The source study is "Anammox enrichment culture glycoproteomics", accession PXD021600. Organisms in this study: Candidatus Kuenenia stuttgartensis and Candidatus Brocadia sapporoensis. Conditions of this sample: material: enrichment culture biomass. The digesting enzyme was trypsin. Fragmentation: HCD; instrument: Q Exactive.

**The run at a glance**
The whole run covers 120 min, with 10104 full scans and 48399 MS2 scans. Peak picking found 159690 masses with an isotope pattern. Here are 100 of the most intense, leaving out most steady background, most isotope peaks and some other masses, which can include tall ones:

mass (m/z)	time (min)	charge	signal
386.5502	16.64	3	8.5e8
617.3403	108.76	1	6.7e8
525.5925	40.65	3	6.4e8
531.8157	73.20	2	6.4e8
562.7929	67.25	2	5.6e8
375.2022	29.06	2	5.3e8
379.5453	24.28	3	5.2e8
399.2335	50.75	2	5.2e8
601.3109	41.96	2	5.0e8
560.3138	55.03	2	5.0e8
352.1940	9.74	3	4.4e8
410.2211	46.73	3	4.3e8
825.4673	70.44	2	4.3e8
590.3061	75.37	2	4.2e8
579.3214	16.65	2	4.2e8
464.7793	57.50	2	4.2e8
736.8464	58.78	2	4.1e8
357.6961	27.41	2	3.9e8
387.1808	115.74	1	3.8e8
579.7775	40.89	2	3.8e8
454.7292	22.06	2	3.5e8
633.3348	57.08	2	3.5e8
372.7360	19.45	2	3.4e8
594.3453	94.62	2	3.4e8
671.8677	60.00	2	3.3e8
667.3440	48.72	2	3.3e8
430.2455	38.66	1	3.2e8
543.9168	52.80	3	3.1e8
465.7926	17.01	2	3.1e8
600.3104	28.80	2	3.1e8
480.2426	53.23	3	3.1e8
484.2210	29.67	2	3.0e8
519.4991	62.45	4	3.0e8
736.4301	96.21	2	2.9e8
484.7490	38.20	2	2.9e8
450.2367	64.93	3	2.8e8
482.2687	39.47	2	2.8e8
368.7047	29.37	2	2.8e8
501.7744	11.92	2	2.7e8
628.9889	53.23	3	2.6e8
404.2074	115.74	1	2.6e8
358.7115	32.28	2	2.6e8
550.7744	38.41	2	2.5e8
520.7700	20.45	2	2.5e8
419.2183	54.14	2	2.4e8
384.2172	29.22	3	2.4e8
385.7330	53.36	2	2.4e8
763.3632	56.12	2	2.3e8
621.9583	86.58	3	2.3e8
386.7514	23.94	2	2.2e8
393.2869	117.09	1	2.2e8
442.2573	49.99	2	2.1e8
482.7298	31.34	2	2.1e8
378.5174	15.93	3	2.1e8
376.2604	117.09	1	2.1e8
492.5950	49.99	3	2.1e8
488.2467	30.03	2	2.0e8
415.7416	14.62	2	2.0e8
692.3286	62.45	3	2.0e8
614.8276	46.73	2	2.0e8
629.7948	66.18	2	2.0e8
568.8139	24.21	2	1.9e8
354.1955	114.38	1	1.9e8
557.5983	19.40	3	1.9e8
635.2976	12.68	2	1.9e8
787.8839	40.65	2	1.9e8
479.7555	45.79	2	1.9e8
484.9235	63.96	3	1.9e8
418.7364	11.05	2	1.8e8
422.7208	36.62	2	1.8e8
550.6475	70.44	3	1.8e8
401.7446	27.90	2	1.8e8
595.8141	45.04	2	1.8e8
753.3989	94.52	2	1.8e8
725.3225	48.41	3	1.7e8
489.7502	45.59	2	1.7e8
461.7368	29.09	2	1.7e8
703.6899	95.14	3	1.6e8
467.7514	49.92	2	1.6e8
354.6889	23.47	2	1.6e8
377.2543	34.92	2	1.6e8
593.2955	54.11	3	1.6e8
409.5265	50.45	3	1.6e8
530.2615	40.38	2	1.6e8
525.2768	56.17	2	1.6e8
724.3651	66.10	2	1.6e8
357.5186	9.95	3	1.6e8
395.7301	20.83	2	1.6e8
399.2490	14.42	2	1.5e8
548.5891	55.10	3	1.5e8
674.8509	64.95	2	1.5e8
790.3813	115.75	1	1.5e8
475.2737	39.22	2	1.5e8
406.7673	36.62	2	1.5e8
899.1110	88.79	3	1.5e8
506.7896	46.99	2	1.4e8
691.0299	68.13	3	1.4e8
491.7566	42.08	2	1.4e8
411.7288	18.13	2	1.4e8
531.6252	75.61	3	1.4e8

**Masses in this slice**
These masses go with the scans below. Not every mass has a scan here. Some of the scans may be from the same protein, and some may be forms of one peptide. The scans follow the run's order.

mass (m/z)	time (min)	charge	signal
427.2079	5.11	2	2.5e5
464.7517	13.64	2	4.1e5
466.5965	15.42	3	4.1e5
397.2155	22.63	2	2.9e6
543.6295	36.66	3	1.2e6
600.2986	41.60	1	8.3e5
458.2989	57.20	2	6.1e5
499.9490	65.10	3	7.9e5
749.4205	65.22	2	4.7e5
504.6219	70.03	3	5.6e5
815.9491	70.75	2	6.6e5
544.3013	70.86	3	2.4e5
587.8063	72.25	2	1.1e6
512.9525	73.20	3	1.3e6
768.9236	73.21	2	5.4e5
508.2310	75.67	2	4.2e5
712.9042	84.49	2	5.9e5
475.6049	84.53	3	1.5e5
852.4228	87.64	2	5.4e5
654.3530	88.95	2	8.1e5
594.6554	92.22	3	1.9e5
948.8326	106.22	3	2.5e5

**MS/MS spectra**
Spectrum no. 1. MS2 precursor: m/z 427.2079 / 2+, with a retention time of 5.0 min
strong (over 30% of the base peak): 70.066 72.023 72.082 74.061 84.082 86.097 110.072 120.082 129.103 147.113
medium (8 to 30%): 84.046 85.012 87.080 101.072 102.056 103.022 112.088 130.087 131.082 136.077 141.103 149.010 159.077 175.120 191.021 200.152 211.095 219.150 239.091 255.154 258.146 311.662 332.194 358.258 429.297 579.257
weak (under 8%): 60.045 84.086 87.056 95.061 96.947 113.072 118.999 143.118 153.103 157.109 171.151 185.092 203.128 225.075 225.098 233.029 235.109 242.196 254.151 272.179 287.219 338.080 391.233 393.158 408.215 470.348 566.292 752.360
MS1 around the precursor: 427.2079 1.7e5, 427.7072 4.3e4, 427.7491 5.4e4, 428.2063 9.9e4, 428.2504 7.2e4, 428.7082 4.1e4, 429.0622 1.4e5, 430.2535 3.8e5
Leading candidate: TGESFGQK
Chance of being right: 99%
Source protein: DNA-directed RNA polymerase subunit beta (rpoB, Q1Q128, Kuenenia stuttgartiensis)
Peak annotations:
- y1+, 147.11
- y3+, 332.19
- y5+, 566.29
- y7+, 752.36
- b2+, 159.08
- y1-H2O+, 129.10
- y1-NH3+, 130.09
- y2-NH3+, 258.15
- a1+, 74.06
- a2+, 131.08
- Imm-S, 60.05
- Imm-E-H2O, 84.05
- Imm-K-NH3, 84.08
- Imm-Q, 101.07
- Imm-E, 102.06
- Imm-F, 120.08

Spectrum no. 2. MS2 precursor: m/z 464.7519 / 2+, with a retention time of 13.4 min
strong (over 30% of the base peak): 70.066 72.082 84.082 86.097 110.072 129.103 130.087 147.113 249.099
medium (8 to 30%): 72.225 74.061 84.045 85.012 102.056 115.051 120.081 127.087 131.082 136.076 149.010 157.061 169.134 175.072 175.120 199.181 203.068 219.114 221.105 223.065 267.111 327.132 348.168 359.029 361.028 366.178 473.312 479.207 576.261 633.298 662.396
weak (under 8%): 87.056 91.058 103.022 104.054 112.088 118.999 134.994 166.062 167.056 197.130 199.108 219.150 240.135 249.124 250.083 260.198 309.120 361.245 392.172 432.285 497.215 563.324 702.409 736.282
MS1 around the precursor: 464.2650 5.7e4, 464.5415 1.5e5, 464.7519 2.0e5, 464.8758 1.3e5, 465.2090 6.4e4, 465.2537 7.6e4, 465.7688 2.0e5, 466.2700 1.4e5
Leading candidate: EHVMATLK
Chance of being right: 99%
Source protein: ATP synthase epsilon chain (atpC, Q1Q3G9, Kuenenia stuttgartiensis)
Peak annotations:
- y1+, 147.11
- y2+, 260.20
- y3+, 361.25
- y4+, 432.29
- y5+, 563.32
- y6+, 662.40
- b2+, 267.11
- b3+, 366.18
- b4+, 497.22
- y1-H2O+, 129.10
- y1-NH3+, 130.09
- b2-H2O+, 249.10
- b3-H2O+, 348.17
- b4-H2O+, 479.21
- a1+, 102.06
- Imm-V, 72.08
- Imm-T, 74.06
- Imm-E-H2O, 84.05
- Imm-K-NH3, 84.08
- Imm-L/I, 86.10
- Imm-M, 104.05
- Imm-H, 110.07

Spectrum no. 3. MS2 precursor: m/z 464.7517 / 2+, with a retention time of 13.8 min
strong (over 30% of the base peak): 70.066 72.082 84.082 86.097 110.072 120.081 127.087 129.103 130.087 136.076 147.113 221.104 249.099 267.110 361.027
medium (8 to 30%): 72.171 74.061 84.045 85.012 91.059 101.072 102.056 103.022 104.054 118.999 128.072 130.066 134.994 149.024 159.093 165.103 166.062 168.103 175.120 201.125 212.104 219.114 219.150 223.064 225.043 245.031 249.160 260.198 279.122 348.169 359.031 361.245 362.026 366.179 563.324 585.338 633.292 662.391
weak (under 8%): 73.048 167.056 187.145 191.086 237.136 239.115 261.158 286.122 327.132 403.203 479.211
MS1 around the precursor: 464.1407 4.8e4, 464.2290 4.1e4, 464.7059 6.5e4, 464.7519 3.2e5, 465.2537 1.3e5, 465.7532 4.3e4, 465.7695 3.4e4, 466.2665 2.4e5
The same precursor as scan 2 and at about the same time. Shared peaks include scan 2's b2+, b3+, y1+, y2+, y3+, y5+ and y6+.
Leading candidate: EHVMATLK
Chance of being right: 99%
Source protein: ATP synthase epsilon chain (atpC, Q1Q3G9, Kuenenia stuttgartiensis)
Peak annotations:
- y1+, 147.11
- y2+, 260.20
- y3+, 361.25
- y5+, 563.32
- y6+, 662.39
- b2+, 267.11
- b3+, 366.18
- y1-H2O+, 129.10
- y1-NH3+, 130.09
- b2-H2O+, 249.10
- b3-H2O+, 348.17
- b4-H2O+, 479.21
- a1+, 102.06
- a2+, 239.12
- int. VMAT, 403.20
- Imm-V, 72.08
- Imm-T, 74.06
- Imm-E-H2O, 84.05
- Imm-K-NH3, 84.08
- Imm-L/I, 86.10
- Imm-M, 104.05
- Imm-H, 110.07

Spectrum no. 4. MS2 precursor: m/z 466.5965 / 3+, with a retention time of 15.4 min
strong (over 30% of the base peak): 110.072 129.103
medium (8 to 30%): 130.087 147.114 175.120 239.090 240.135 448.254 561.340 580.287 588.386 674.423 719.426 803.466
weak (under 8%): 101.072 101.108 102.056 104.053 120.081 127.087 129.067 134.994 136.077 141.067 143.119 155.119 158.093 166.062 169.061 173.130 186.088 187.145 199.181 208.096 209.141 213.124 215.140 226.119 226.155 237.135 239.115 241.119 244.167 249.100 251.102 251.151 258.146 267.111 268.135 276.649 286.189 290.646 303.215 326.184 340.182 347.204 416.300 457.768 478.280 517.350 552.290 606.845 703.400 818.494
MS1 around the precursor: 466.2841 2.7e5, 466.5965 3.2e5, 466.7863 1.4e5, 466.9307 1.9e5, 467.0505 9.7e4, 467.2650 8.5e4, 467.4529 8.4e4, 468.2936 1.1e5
Leading candidate: GQKEHVMATLKR
Chance of being right: 99%
Source protein: ATP synthase epsilon chain (atpC, Q1Q3G9, Kuenenia stuttgartiensis)
Peak annotations:
- y1+, 175.12
- y2+, 303.22
- y3+, 416.30
- y4+, 517.35
- y5+, 588.39
- y6+, 719.43
- y7+, 818.49
- y8++, 478.28
- y10++, 606.85
- b2+, 186.09
- b5+, 580.29
- b5++, 290.65
- b6++, 340.18
- b2-NH3+, 169.06
- a2+, 158.09
- a3+, 286.19
- a5+, 552.29
- Imm-Q, 101.07
- Imm-K, 101.11
- Imm-E, 102.06
- Imm-M, 104.05
- Imm-H, 110.07

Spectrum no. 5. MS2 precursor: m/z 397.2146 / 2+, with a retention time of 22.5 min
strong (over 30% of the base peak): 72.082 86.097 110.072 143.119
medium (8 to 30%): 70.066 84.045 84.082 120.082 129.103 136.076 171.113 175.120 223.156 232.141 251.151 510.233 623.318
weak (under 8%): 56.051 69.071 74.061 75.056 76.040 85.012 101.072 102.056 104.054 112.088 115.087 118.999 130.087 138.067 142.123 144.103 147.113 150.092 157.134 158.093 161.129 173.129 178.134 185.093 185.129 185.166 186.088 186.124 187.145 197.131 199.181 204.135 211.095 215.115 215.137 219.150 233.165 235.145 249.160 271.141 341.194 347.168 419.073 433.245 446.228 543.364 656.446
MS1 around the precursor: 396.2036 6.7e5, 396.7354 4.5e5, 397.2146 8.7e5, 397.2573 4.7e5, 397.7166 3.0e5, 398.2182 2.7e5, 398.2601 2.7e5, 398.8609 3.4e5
Leading candidate: AVLYDGR
Chance of being right: 98%
Source protein: DNA-directed RNA polymerase subunit beta (rpoB, Q1Q128, Kuenenia stuttgartiensis)
Peak annotations:
- y1+, 175.12
- y2+, 232.14
- y3+, 347.17
- y4+, 510.23
- y5+, 623.32
- b2+, 171.11
- y1-NH3+, 158.09
- y2-NH3+, 215.12
- a2+, 143.12
- Imm-V, 72.08
- Imm-L/I, 86.10
- Imm-R-NH3, 112.09
- Imm-Y, 136.08

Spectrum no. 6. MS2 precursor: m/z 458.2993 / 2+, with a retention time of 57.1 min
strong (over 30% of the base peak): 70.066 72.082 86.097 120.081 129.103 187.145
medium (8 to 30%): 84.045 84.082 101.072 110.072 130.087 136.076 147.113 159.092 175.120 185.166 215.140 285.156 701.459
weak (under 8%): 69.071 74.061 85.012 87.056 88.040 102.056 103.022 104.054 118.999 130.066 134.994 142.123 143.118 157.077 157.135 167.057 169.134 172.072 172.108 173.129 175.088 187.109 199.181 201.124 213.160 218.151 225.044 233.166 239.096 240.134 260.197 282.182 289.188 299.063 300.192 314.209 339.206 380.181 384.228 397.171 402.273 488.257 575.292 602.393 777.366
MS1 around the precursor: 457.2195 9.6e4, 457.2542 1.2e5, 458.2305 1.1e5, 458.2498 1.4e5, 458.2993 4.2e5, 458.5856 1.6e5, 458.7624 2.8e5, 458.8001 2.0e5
Leading candidate: TIVSLLAAK
Chance of being right: 99%
Source protein: Arginine--tRNA ligase (argS, Q1Q3W3, Kuenenia stuttgartiensis)
Peak annotations:
- y1+, 147.11
- y2+, 218.15
- y3+, 289.19
- y4+, 402.27
- y6+, 602.39
- y7+, 701.46
- b2+, 215.14
- b3+, 314.21
- y1-H2O+, 129.10
- y1-NH3+, 130.09
- y2-NH3+, 201.12
- a1+, 74.06
- a2+, 187.15
- int. IV-CO, 185.17
- int. VS, 187.11
- int. IV, 213.16
- int. IVS-H2O, 282.18
- int. IVS, 300.19
- Imm-V, 72.08
- Imm-K-NH3, 84.08
- Imm-L/I, 86.10

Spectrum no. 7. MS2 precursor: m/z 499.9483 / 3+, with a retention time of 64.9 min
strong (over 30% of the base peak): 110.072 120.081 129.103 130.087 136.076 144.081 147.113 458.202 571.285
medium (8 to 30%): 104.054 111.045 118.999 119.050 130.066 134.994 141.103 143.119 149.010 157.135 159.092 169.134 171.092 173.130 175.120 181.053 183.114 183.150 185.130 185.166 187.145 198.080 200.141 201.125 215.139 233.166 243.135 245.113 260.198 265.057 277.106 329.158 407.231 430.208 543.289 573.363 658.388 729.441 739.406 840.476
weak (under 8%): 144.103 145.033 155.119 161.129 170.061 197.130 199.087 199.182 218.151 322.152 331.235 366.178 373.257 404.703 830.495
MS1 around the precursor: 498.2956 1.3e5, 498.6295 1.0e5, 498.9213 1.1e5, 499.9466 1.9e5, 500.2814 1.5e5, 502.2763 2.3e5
Leading candidate: RGDELPTGVLELAK
Chance of being right: 99%
Source protein: DNA-directed RNA polymerase subunit beta (rpoB, Q1Q128, Kuenenia stuttgartiensis)
Peak annotations:
- y1+, 147.11
- y2+, 218.15
- y3+, 331.24
- y5+, 573.36
- y8+, 830.50
- b3+, 329.16
- b4+, 458.20
- b5+, 571.29
- y1-H2O+, 129.10
- y1-NH3+, 130.09
- y2-H2O+, 200.14
- y2-NH3+, 201.13
- b8-H2O++, 404.70
- a4+, 430.21
- a5+, 543.29

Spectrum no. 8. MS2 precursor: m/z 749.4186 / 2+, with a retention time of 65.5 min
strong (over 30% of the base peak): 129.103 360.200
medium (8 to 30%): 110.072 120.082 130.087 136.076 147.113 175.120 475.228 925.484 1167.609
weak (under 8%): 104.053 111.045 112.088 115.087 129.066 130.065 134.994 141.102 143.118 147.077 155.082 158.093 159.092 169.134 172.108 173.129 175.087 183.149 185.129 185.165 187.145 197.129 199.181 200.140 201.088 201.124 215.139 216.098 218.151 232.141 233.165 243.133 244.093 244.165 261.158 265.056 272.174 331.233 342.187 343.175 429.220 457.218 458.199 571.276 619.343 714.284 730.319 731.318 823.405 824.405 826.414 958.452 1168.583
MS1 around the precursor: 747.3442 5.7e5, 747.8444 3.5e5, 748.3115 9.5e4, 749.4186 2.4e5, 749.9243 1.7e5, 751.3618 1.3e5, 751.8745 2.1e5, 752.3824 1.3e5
Same neutral mass as scan 7, in a different charge state. Recurring here: scan 7's b4+, b5+, y1+, y2+ and y3+.
Leading candidate: RGDELPTGVLELAK
Chance of being right: 98%
Source protein: DNA-directed RNA polymerase subunit beta (rpoB, Q1Q128, Kuenenia stuttgartiensis)
Peak annotations:
- y1+, 147.11
- y2+, 218.15
- y3+, 331.23
- b4+, 458.20
- b5+, 571.28
- b8+, 826.41
- b9+, 925.48
- b11+, 1167.61
- y1-H2O+, 129.10
- y1-NH3+, 130.09
- y2-H2O+, 200.14
- y2-NH3+, 201.12
- Imm-R-NH3, 112.09

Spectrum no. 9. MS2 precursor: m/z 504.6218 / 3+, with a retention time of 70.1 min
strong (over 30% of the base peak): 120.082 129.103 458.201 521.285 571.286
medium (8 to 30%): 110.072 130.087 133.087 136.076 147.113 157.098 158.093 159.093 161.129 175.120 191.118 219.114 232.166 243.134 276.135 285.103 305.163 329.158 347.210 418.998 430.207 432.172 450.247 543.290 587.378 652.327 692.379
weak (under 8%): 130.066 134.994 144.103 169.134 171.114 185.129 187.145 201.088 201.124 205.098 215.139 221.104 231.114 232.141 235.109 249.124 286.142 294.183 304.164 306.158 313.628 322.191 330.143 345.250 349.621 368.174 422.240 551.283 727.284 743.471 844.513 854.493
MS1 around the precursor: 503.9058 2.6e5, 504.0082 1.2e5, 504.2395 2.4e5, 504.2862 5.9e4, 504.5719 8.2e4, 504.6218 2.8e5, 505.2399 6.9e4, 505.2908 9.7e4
Leading candidate: unassigned

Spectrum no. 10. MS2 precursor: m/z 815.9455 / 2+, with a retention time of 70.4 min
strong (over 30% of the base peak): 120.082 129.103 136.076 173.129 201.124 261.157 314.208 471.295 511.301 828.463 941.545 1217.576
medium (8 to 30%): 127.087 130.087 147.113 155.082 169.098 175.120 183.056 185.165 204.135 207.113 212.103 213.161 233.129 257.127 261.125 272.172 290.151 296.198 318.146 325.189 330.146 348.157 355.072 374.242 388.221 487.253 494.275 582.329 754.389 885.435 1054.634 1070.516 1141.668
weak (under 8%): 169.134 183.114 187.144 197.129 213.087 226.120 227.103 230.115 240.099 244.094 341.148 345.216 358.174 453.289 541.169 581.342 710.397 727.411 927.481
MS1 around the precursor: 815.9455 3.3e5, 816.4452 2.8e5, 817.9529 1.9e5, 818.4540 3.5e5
Leading candidate: ATGPYSLITQQPLGGK
Chance of being right: 99%
Source protein: DNA-directed RNA polymerase subunit beta (rpoB, Q1Q128, Kuenenia stuttgartiensis)
Peak annotations:
- y1+, 147.11
- y2+, 204.14
- y3+, 261.16
- y4+, 374.24
- y5+, 471.30
- y7+, 727.41
- y8+, 828.46
- y9+, 941.55
- y10+, 1054.63
- y11+, 1141.67
- b3+, 230.12
- y1-H2O+, 129.10
- y1-NH3+, 130.09
- y6-NH3+, 582.33
- b2-H2O+, 155.08
- b3-H2O+, 212.10
- int. SLI-H2O, 296.20
- int. SLI, 314.21
- int. GPY, 318.15
- int. PLGG, 325.19
- int. PYS-H2O, 330.15
- int. PYS, 348.16
- int. TQQ, 358.17
- Imm-Y, 136.08

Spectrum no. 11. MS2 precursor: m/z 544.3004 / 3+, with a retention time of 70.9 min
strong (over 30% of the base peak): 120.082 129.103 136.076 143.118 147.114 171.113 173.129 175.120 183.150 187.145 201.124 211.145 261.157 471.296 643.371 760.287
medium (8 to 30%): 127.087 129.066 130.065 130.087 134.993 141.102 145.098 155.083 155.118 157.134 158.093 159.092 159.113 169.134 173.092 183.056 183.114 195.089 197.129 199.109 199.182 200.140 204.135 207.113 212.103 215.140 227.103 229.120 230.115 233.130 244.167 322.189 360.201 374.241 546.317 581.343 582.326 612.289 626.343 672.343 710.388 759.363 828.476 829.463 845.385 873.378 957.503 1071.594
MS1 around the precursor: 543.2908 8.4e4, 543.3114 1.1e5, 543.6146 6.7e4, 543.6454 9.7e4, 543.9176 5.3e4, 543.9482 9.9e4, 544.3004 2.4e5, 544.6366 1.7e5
Same neutral mass as scan 10, at another charge and at about the same time. Recurring here: scan 10's b3+, y1+, y2+, y3+, y4+ and y5+.
Leading candidate: ATGPYSLITQQPLGGK
Chance of being right: 90%
Source protein: DNA-directed RNA polymerase subunit beta (rpoB, Q1Q128, Kuenenia stuttgartiensis)
Peak annotations:
- y1+, 147.11
- y2+, 204.14
- y3+, 261.16
- y4+, 374.24
- y5+, 471.30
- b2+, 173.09
- b3+, 230.12
- y1-H2O+, 129.10
- y1-NH3+, 130.09
- y6-NH3+, 582.33
- y7-NH3+, 710.39
- b2-H2O+, 155.08
- b3-H2O+, 212.10
- b7-H2O+, 672.34
- a2+, 145.10
- Imm-Y, 136.08

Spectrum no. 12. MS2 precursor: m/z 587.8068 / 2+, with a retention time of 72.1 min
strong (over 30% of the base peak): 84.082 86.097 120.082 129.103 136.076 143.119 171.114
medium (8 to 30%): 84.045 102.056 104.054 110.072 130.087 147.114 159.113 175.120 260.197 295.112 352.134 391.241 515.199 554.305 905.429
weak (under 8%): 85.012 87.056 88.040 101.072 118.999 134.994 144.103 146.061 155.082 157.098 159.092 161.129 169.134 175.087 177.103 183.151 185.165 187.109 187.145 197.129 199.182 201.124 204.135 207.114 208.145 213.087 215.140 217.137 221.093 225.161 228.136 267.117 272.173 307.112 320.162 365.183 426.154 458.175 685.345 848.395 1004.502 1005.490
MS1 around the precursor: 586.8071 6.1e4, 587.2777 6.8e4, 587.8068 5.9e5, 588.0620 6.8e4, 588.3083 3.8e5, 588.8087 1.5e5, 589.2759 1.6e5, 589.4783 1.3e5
Leading candidate: VAVGYMYMLK
Chance of being right: 99%
Source protein: DNA-directed RNA polymerase subunit beta (rpoB, Q1Q128, Kuenenia stuttgartiensis)
Peak annotations:
- y1+, 147.11
- y2+, 260.20
- y3+, 391.24
- y4+, 554.31
- y5+, 685.35
- y6+, 848.40
- y7+, 905.43
- y8+, 1004.50
- b2+, 171.11
- y1-H2O+, 129.10
- y1-NH3+, 130.09
- a2+, 143.12
- int. VG, 157.10
- int. GY, 221.09
- int. AVG, 228.14
- int. YM-CO, 267.12
- int. YM, 295.11
- int. VGY, 320.16
- int. GYM, 352.13
- int. MYM, 426.15
- int. YMY, 458.18
- int. GYMY, 515.20
- Imm-K-NH3, 84.08
- Imm-L/I, 86.10
- Imm-M, 104.05
- Imm-Y, 136.08

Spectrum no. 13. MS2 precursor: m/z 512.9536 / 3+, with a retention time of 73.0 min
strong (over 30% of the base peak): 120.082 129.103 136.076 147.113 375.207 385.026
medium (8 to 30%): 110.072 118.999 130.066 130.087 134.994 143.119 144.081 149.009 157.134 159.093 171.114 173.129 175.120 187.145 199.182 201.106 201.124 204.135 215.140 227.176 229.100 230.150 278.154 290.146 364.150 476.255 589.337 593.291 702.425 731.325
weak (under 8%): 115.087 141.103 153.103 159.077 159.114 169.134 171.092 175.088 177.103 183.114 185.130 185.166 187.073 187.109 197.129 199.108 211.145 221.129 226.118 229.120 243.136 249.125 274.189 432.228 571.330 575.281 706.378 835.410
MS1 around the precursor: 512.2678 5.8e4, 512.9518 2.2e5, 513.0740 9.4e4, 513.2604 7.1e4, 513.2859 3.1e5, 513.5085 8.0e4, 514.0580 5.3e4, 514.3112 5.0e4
Leading candidate: TKTFDLEIITPMK
Chance of being right: 99%
Source protein: ATP synthase epsilon chain (atpC, Q1Q3G9, Kuenenia stuttgartiensis)
Peak annotations:
- y1+, 147.11
- y2+, 278.15
- y3+, 375.21
- y4+, 476.26
- y5+, 589.34
- y6+, 702.43
- b2+, 230.15
- b5+, 593.29
- b6+, 706.38
- y1-H2O+, 129.10
- y1-NH3+, 130.09
- y5-H2O+, 571.33
- b5-H2O+, 575.28
- int. TFD, 364.15
- Imm-F, 120.08

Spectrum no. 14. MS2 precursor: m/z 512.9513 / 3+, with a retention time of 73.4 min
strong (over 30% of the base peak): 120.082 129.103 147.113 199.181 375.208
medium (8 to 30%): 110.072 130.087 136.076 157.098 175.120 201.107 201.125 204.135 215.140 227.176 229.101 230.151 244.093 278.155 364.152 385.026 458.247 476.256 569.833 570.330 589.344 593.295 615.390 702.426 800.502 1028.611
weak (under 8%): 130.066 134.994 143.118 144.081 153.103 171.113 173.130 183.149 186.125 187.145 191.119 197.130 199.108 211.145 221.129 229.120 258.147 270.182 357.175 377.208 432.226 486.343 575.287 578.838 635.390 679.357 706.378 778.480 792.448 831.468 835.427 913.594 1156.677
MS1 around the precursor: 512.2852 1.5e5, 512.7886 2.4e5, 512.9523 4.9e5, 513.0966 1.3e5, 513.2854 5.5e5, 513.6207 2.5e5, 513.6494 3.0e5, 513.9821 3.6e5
Same precursor as scan 13 and at about the same time. Recurring here: that scan's b5+, b6+, y1+, y2+, y3+, y4+, y5+ and y6+.
Leading candidate: TKTFDLEIITPMK
Chance of being right: 99%
Source protein: ATP synthase epsilon chain (atpC, Q1Q3G9, Kuenenia stuttgartiensis)
Peak annotations:
- y1+, 147.11
- y2+, 278.16
- y3+, 375.21
- y4+, 476.26
- y5+, 589.34
- y6+, 702.43
- y7+, 831.47
- b2+, 230.15
- b5+, 593.30
- b6+, 706.38
- b7+, 835.43
- y1-H2O+, 129.10
- y1-NH3+, 130.09
- y4-H2O+, 458.25
- b3-H2O++, 157.10
- b5-H2O+, 575.29
- int. TFD, 364.15
- Imm-F, 120.08
Probable co-eluting peptide: GVIIQDIGKEVVLR (3+), giving y1+ 175.12, b3+ 270.18, y4+ 486.34, y5+ 615.39, y7+ 800.50, y8+ 913.59, y9+ 1028.61, y10+ 1156.68

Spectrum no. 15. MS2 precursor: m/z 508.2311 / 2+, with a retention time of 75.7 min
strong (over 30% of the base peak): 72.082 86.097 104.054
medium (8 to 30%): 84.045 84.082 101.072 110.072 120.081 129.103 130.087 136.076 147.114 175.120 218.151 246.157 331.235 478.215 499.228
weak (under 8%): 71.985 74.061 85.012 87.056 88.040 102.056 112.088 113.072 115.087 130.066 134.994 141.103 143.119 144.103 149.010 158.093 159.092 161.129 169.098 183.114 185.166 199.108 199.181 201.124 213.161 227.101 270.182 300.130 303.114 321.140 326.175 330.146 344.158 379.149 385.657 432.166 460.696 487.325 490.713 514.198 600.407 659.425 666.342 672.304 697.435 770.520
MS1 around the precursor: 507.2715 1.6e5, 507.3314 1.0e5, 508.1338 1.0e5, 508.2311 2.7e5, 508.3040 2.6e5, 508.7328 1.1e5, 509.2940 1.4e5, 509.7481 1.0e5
Leading candidate: no reliable match

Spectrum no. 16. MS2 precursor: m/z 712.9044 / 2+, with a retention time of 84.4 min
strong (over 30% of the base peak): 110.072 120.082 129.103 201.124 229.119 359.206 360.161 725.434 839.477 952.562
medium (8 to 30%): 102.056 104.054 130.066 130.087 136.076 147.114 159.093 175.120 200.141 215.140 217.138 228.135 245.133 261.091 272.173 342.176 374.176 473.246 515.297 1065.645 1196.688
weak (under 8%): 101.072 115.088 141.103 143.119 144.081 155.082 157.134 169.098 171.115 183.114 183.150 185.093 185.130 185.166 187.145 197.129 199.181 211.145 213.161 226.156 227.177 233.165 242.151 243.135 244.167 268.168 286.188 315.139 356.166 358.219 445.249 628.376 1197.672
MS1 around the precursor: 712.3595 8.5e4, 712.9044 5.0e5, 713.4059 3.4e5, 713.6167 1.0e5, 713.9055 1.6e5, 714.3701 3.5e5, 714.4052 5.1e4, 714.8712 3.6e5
Leading candidate: VEMLLNPLGVPSR
Chance of being right: 99%
Source protein: DNA-directed RNA polymerase subunit beta (rpoB, Q1Q128, Kuenenia stuttgartiensis)
Peak annotations:
- y1+, 175.12
- y3+, 359.21
- y5+, 515.30
- y6+, 628.38
- y7+, 725.43
- y8+, 839.48
- y9+, 952.56
- y10+, 1065.65
- y11+, 1196.69
- b2+, 229.12
- b3+, 360.16
- b4+, 473.25
- y3-NH3+, 342.18
- a2+, 201.12
- a4+, 445.25
- int. LG-CO, 143.12
- int. LG, 171.12
- int. PL-CO, 183.15
- int. PS, 185.09
- int. VP, 197.13
- int. LL-CO, 199.18
- int. LN-CO, 200.14
- int. PL, 211.15
- int. ML-CO, 217.14
- int. LL, 227.18
- int. LN, 228.14
- int. ML, 245.13
- int. EM, 261.09
- int. PLG, 268.17
- int. EML-H2O, 356.17
- int. MLL, 358.22
- int. EML, 374.18
- Imm-E, 102.06
- Imm-M, 104.05

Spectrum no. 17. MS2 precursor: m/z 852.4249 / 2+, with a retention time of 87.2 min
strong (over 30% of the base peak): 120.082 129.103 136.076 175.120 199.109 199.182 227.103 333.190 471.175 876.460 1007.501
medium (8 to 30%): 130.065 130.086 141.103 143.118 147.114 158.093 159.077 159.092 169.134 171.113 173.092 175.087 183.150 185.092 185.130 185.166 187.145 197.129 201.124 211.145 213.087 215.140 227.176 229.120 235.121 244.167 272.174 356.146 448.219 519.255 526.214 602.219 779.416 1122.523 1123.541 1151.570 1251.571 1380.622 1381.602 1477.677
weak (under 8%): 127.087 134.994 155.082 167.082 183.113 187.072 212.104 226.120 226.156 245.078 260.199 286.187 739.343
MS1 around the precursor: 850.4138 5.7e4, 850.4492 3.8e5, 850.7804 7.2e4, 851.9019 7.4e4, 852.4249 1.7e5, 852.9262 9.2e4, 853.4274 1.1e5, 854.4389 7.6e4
Leading candidate: ILPEEDMPFLADGTR
Chance of being right: 99%
Source protein: DNA-directed RNA polymerase subunit beta (rpoB, Q1Q128, Kuenenia stuttgartiensis)
Peak annotations:
- y1+, 175.12
- y3+, 333.19
- y4+, 448.22
- y5+, 519.26
- y7+, 779.42
- y8+, 876.46
- y9+, 1007.50
- y10+, 1122.52
- y11+, 1251.57
- y12+, 1380.62
- y13+, 1477.68
- y13++, 739.34
- b2+, 227.18
- y1-NH3+, 158.09
- a2+, 199.18
- int. PEE, 356.15
- int. PEED, 471.18
- int. PEEDM, 602.22
- Imm-F, 120.08

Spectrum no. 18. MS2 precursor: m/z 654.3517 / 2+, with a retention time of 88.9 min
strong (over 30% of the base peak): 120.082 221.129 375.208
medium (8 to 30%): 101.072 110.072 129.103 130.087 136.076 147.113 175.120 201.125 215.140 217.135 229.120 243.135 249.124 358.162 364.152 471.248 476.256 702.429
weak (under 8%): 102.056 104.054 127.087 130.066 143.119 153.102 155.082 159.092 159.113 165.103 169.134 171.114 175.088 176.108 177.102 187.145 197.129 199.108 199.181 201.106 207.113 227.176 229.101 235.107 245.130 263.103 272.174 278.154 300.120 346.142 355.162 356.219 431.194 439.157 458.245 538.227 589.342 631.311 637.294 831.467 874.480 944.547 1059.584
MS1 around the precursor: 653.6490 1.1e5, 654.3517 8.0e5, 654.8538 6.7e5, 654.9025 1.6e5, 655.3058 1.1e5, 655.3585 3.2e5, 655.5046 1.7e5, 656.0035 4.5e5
Against scan 14, the neutral mass is about 229.14 Da lighter. Recurring here: that scan's y1+, y2+, y3+, y4+, y5+, y6+ and y7+. Shifted by that mass: that scan's b5+ to 364.15 (b3+ here).
Leading candidate: TFDLEIITPMK
Chance of being right: 99%
Source protein: ATP synthase epsilon chain (atpC, Q1Q3G9, Kuenenia stuttgartiensis)
Peak annotations:
- y1+, 147.11
- y2+, 278.15
- y3+, 375.21
- y4+, 476.26
- y5+, 589.34
- y6+, 702.43
- y7+, 831.47
- y8+, 944.55
- y9+, 1059.58
- b2+, 249.12
- b3+, 364.15
- y1-H2O+, 129.10
- y1-NH3+, 130.09
- y4-H2O+, 458.25
- b3-H2O+, 346.14
- a2+, 221.13
- int. TP-CO, 171.11
- int. IT-CO, 187.15
- int. IT-H2O, 197.13
- int. TP, 199.11
- int. II-CO, 199.18
- int. PM-CO, 201.11
- int. DL-CO, 201.13
- int. IT, 215.14
- int. II, 227.18
- int. PM, 229.10
- int. DL, 229.12
- int. FD-CO, 235.11
- int. LE, 243.14
- int. FD, 263.10
- int. LEI, 356.22
- int. DLE, 358.16
- int. DLEI, 471.25
- Imm-E, 102.06
- Imm-M, 104.05
- Imm-F, 120.08

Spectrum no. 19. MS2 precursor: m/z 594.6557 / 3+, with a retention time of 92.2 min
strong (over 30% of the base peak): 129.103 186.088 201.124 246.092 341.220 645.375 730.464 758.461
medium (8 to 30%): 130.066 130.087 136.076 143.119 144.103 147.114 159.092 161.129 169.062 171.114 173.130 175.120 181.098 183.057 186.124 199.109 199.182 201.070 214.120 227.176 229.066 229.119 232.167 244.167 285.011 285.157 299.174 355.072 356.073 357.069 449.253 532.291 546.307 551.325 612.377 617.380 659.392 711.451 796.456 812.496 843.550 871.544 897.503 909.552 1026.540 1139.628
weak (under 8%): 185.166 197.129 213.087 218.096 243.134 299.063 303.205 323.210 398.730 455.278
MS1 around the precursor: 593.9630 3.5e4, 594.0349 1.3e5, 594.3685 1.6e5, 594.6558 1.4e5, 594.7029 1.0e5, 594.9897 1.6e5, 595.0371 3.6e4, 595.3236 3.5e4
Leading candidate: no reliable match

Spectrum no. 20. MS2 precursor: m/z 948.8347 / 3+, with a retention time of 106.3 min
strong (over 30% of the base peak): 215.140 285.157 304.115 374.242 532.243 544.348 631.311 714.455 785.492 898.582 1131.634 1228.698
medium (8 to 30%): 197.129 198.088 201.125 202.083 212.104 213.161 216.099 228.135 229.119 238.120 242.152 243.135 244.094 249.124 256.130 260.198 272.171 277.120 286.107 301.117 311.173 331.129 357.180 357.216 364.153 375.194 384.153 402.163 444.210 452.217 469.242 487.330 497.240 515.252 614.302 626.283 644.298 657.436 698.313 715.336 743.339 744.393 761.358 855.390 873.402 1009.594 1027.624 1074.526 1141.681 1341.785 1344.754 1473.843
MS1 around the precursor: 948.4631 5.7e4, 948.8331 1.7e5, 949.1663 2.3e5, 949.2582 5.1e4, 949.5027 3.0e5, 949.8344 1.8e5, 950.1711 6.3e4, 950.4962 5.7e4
Leading candidate: GENTLEAGTPASFEVLSNEIAGLGLNLK
Chance of being right: 99%
Source protein: DNA-directed RNA polymerase subunit beta (rpoB, Q1Q128, Kuenenia stuttgartiensis)
Peak annotations:
- y2+, 260.20
- y3+, 374.24
- y4+, 487.33
- y5+, 544.35
- y6+, 657.44
- y7+, 714.46
- y8+, 785.49
- y9+, 898.58
- y10+, 1027.62
- y11+, 1141.68
- y12+, 1228.70
- y13+, 1341.79
- b3+, 301.12
- b4+, 402.16
- b5+, 515.25
- b6+, 644.30
- b7+, 715.34
- b9+, 873.40
- y3-NH3+, 357.22
- b4-H2O+, 384.15
- b5-H2O+, 497.24
- b6-H2O+, 626.28
- b7-NH3+, 698.31
- b9-H2O+, 855.39
- int. TL-H2O, 197.13
- int. NT-H2O, 198.09
- int. LS, 201.13
- int. SN, 202.08
- int. VL, 213.16
- int. TL, 215.14
- int. NT, 216.10
- int. LN, 228.14
- int. EV, 229.12
- int. GTP-H2O, 238.12
- int. IAG, 242.15
- int. LE, 243.14
- int. EN, 244.09
- int. FE-CO, 249.12
- int. GTP, 256.13
- int. FE, 277.12
- int. GLN, 285.16
- int. SNE, 331.13
- int. NEI, 357.18
- int. SFE, 364.15
- int. LSNE, 444.21
- int. PASFE, 532.24
- int. PASFEV, 631.31

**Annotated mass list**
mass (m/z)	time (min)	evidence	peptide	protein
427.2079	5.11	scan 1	TGESFGQK	rpoB
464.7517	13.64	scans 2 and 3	EHVMATLK	atpC
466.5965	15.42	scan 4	GQKEHVMATLKR	atpC
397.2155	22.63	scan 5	AVLYDGR	rpoB
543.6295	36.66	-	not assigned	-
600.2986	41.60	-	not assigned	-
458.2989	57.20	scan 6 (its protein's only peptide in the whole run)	TIVSLLAAK	argS (rests on one peptide)
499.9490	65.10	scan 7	RGDELPTGVLELAK	rpoB
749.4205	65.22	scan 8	RGDELPTGVLELAK	rpoB
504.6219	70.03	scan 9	not assigned	-
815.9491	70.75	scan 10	ATGPYSLITQQPLGGK	rpoB
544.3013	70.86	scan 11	ATGPYSLITQQPLGGK	rpoB
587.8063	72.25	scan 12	VAVGYMYMLK	rpoB
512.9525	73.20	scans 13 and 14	TKTFDLEIITPMK	atpC
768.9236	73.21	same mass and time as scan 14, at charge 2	TKTFDLEIITPMK	atpC
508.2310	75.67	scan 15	not assigned	-
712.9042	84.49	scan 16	VEMLLNPLGVPSR	rpoB
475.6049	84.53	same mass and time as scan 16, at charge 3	VEMLLNPLGVPSR	rpoB
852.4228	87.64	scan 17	ILPEEDMPFLADGTR	rpoB
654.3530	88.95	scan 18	TFDLEIITPMK	atpC
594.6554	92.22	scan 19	not assigned	-
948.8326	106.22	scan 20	GENTLEAGTPASFEVLSNEIAGLGLNLK	rpoB

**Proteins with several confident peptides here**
- Scans 1, 5, 7, 8, 10, 11, 12, 16, 17 and 20: 8 peptides of DNA-directed RNA polymerase subunit beta (rpoB, Q1Q128, Kuenenia stuttgartiensis). These scans cover residues 973-986, 1014-1041, 1091-1115, 1128-1143 and 1192-1219 of its 1230 residues.
- Scans 2, 3, 4, 13, 14 and 18: 4 peptides of ATP synthase epsilon chain (atpC, Q1Q3G9, Kuenenia stuttgartiensis). These scans cover residues 2-14 and 113-124 of its 134 residues.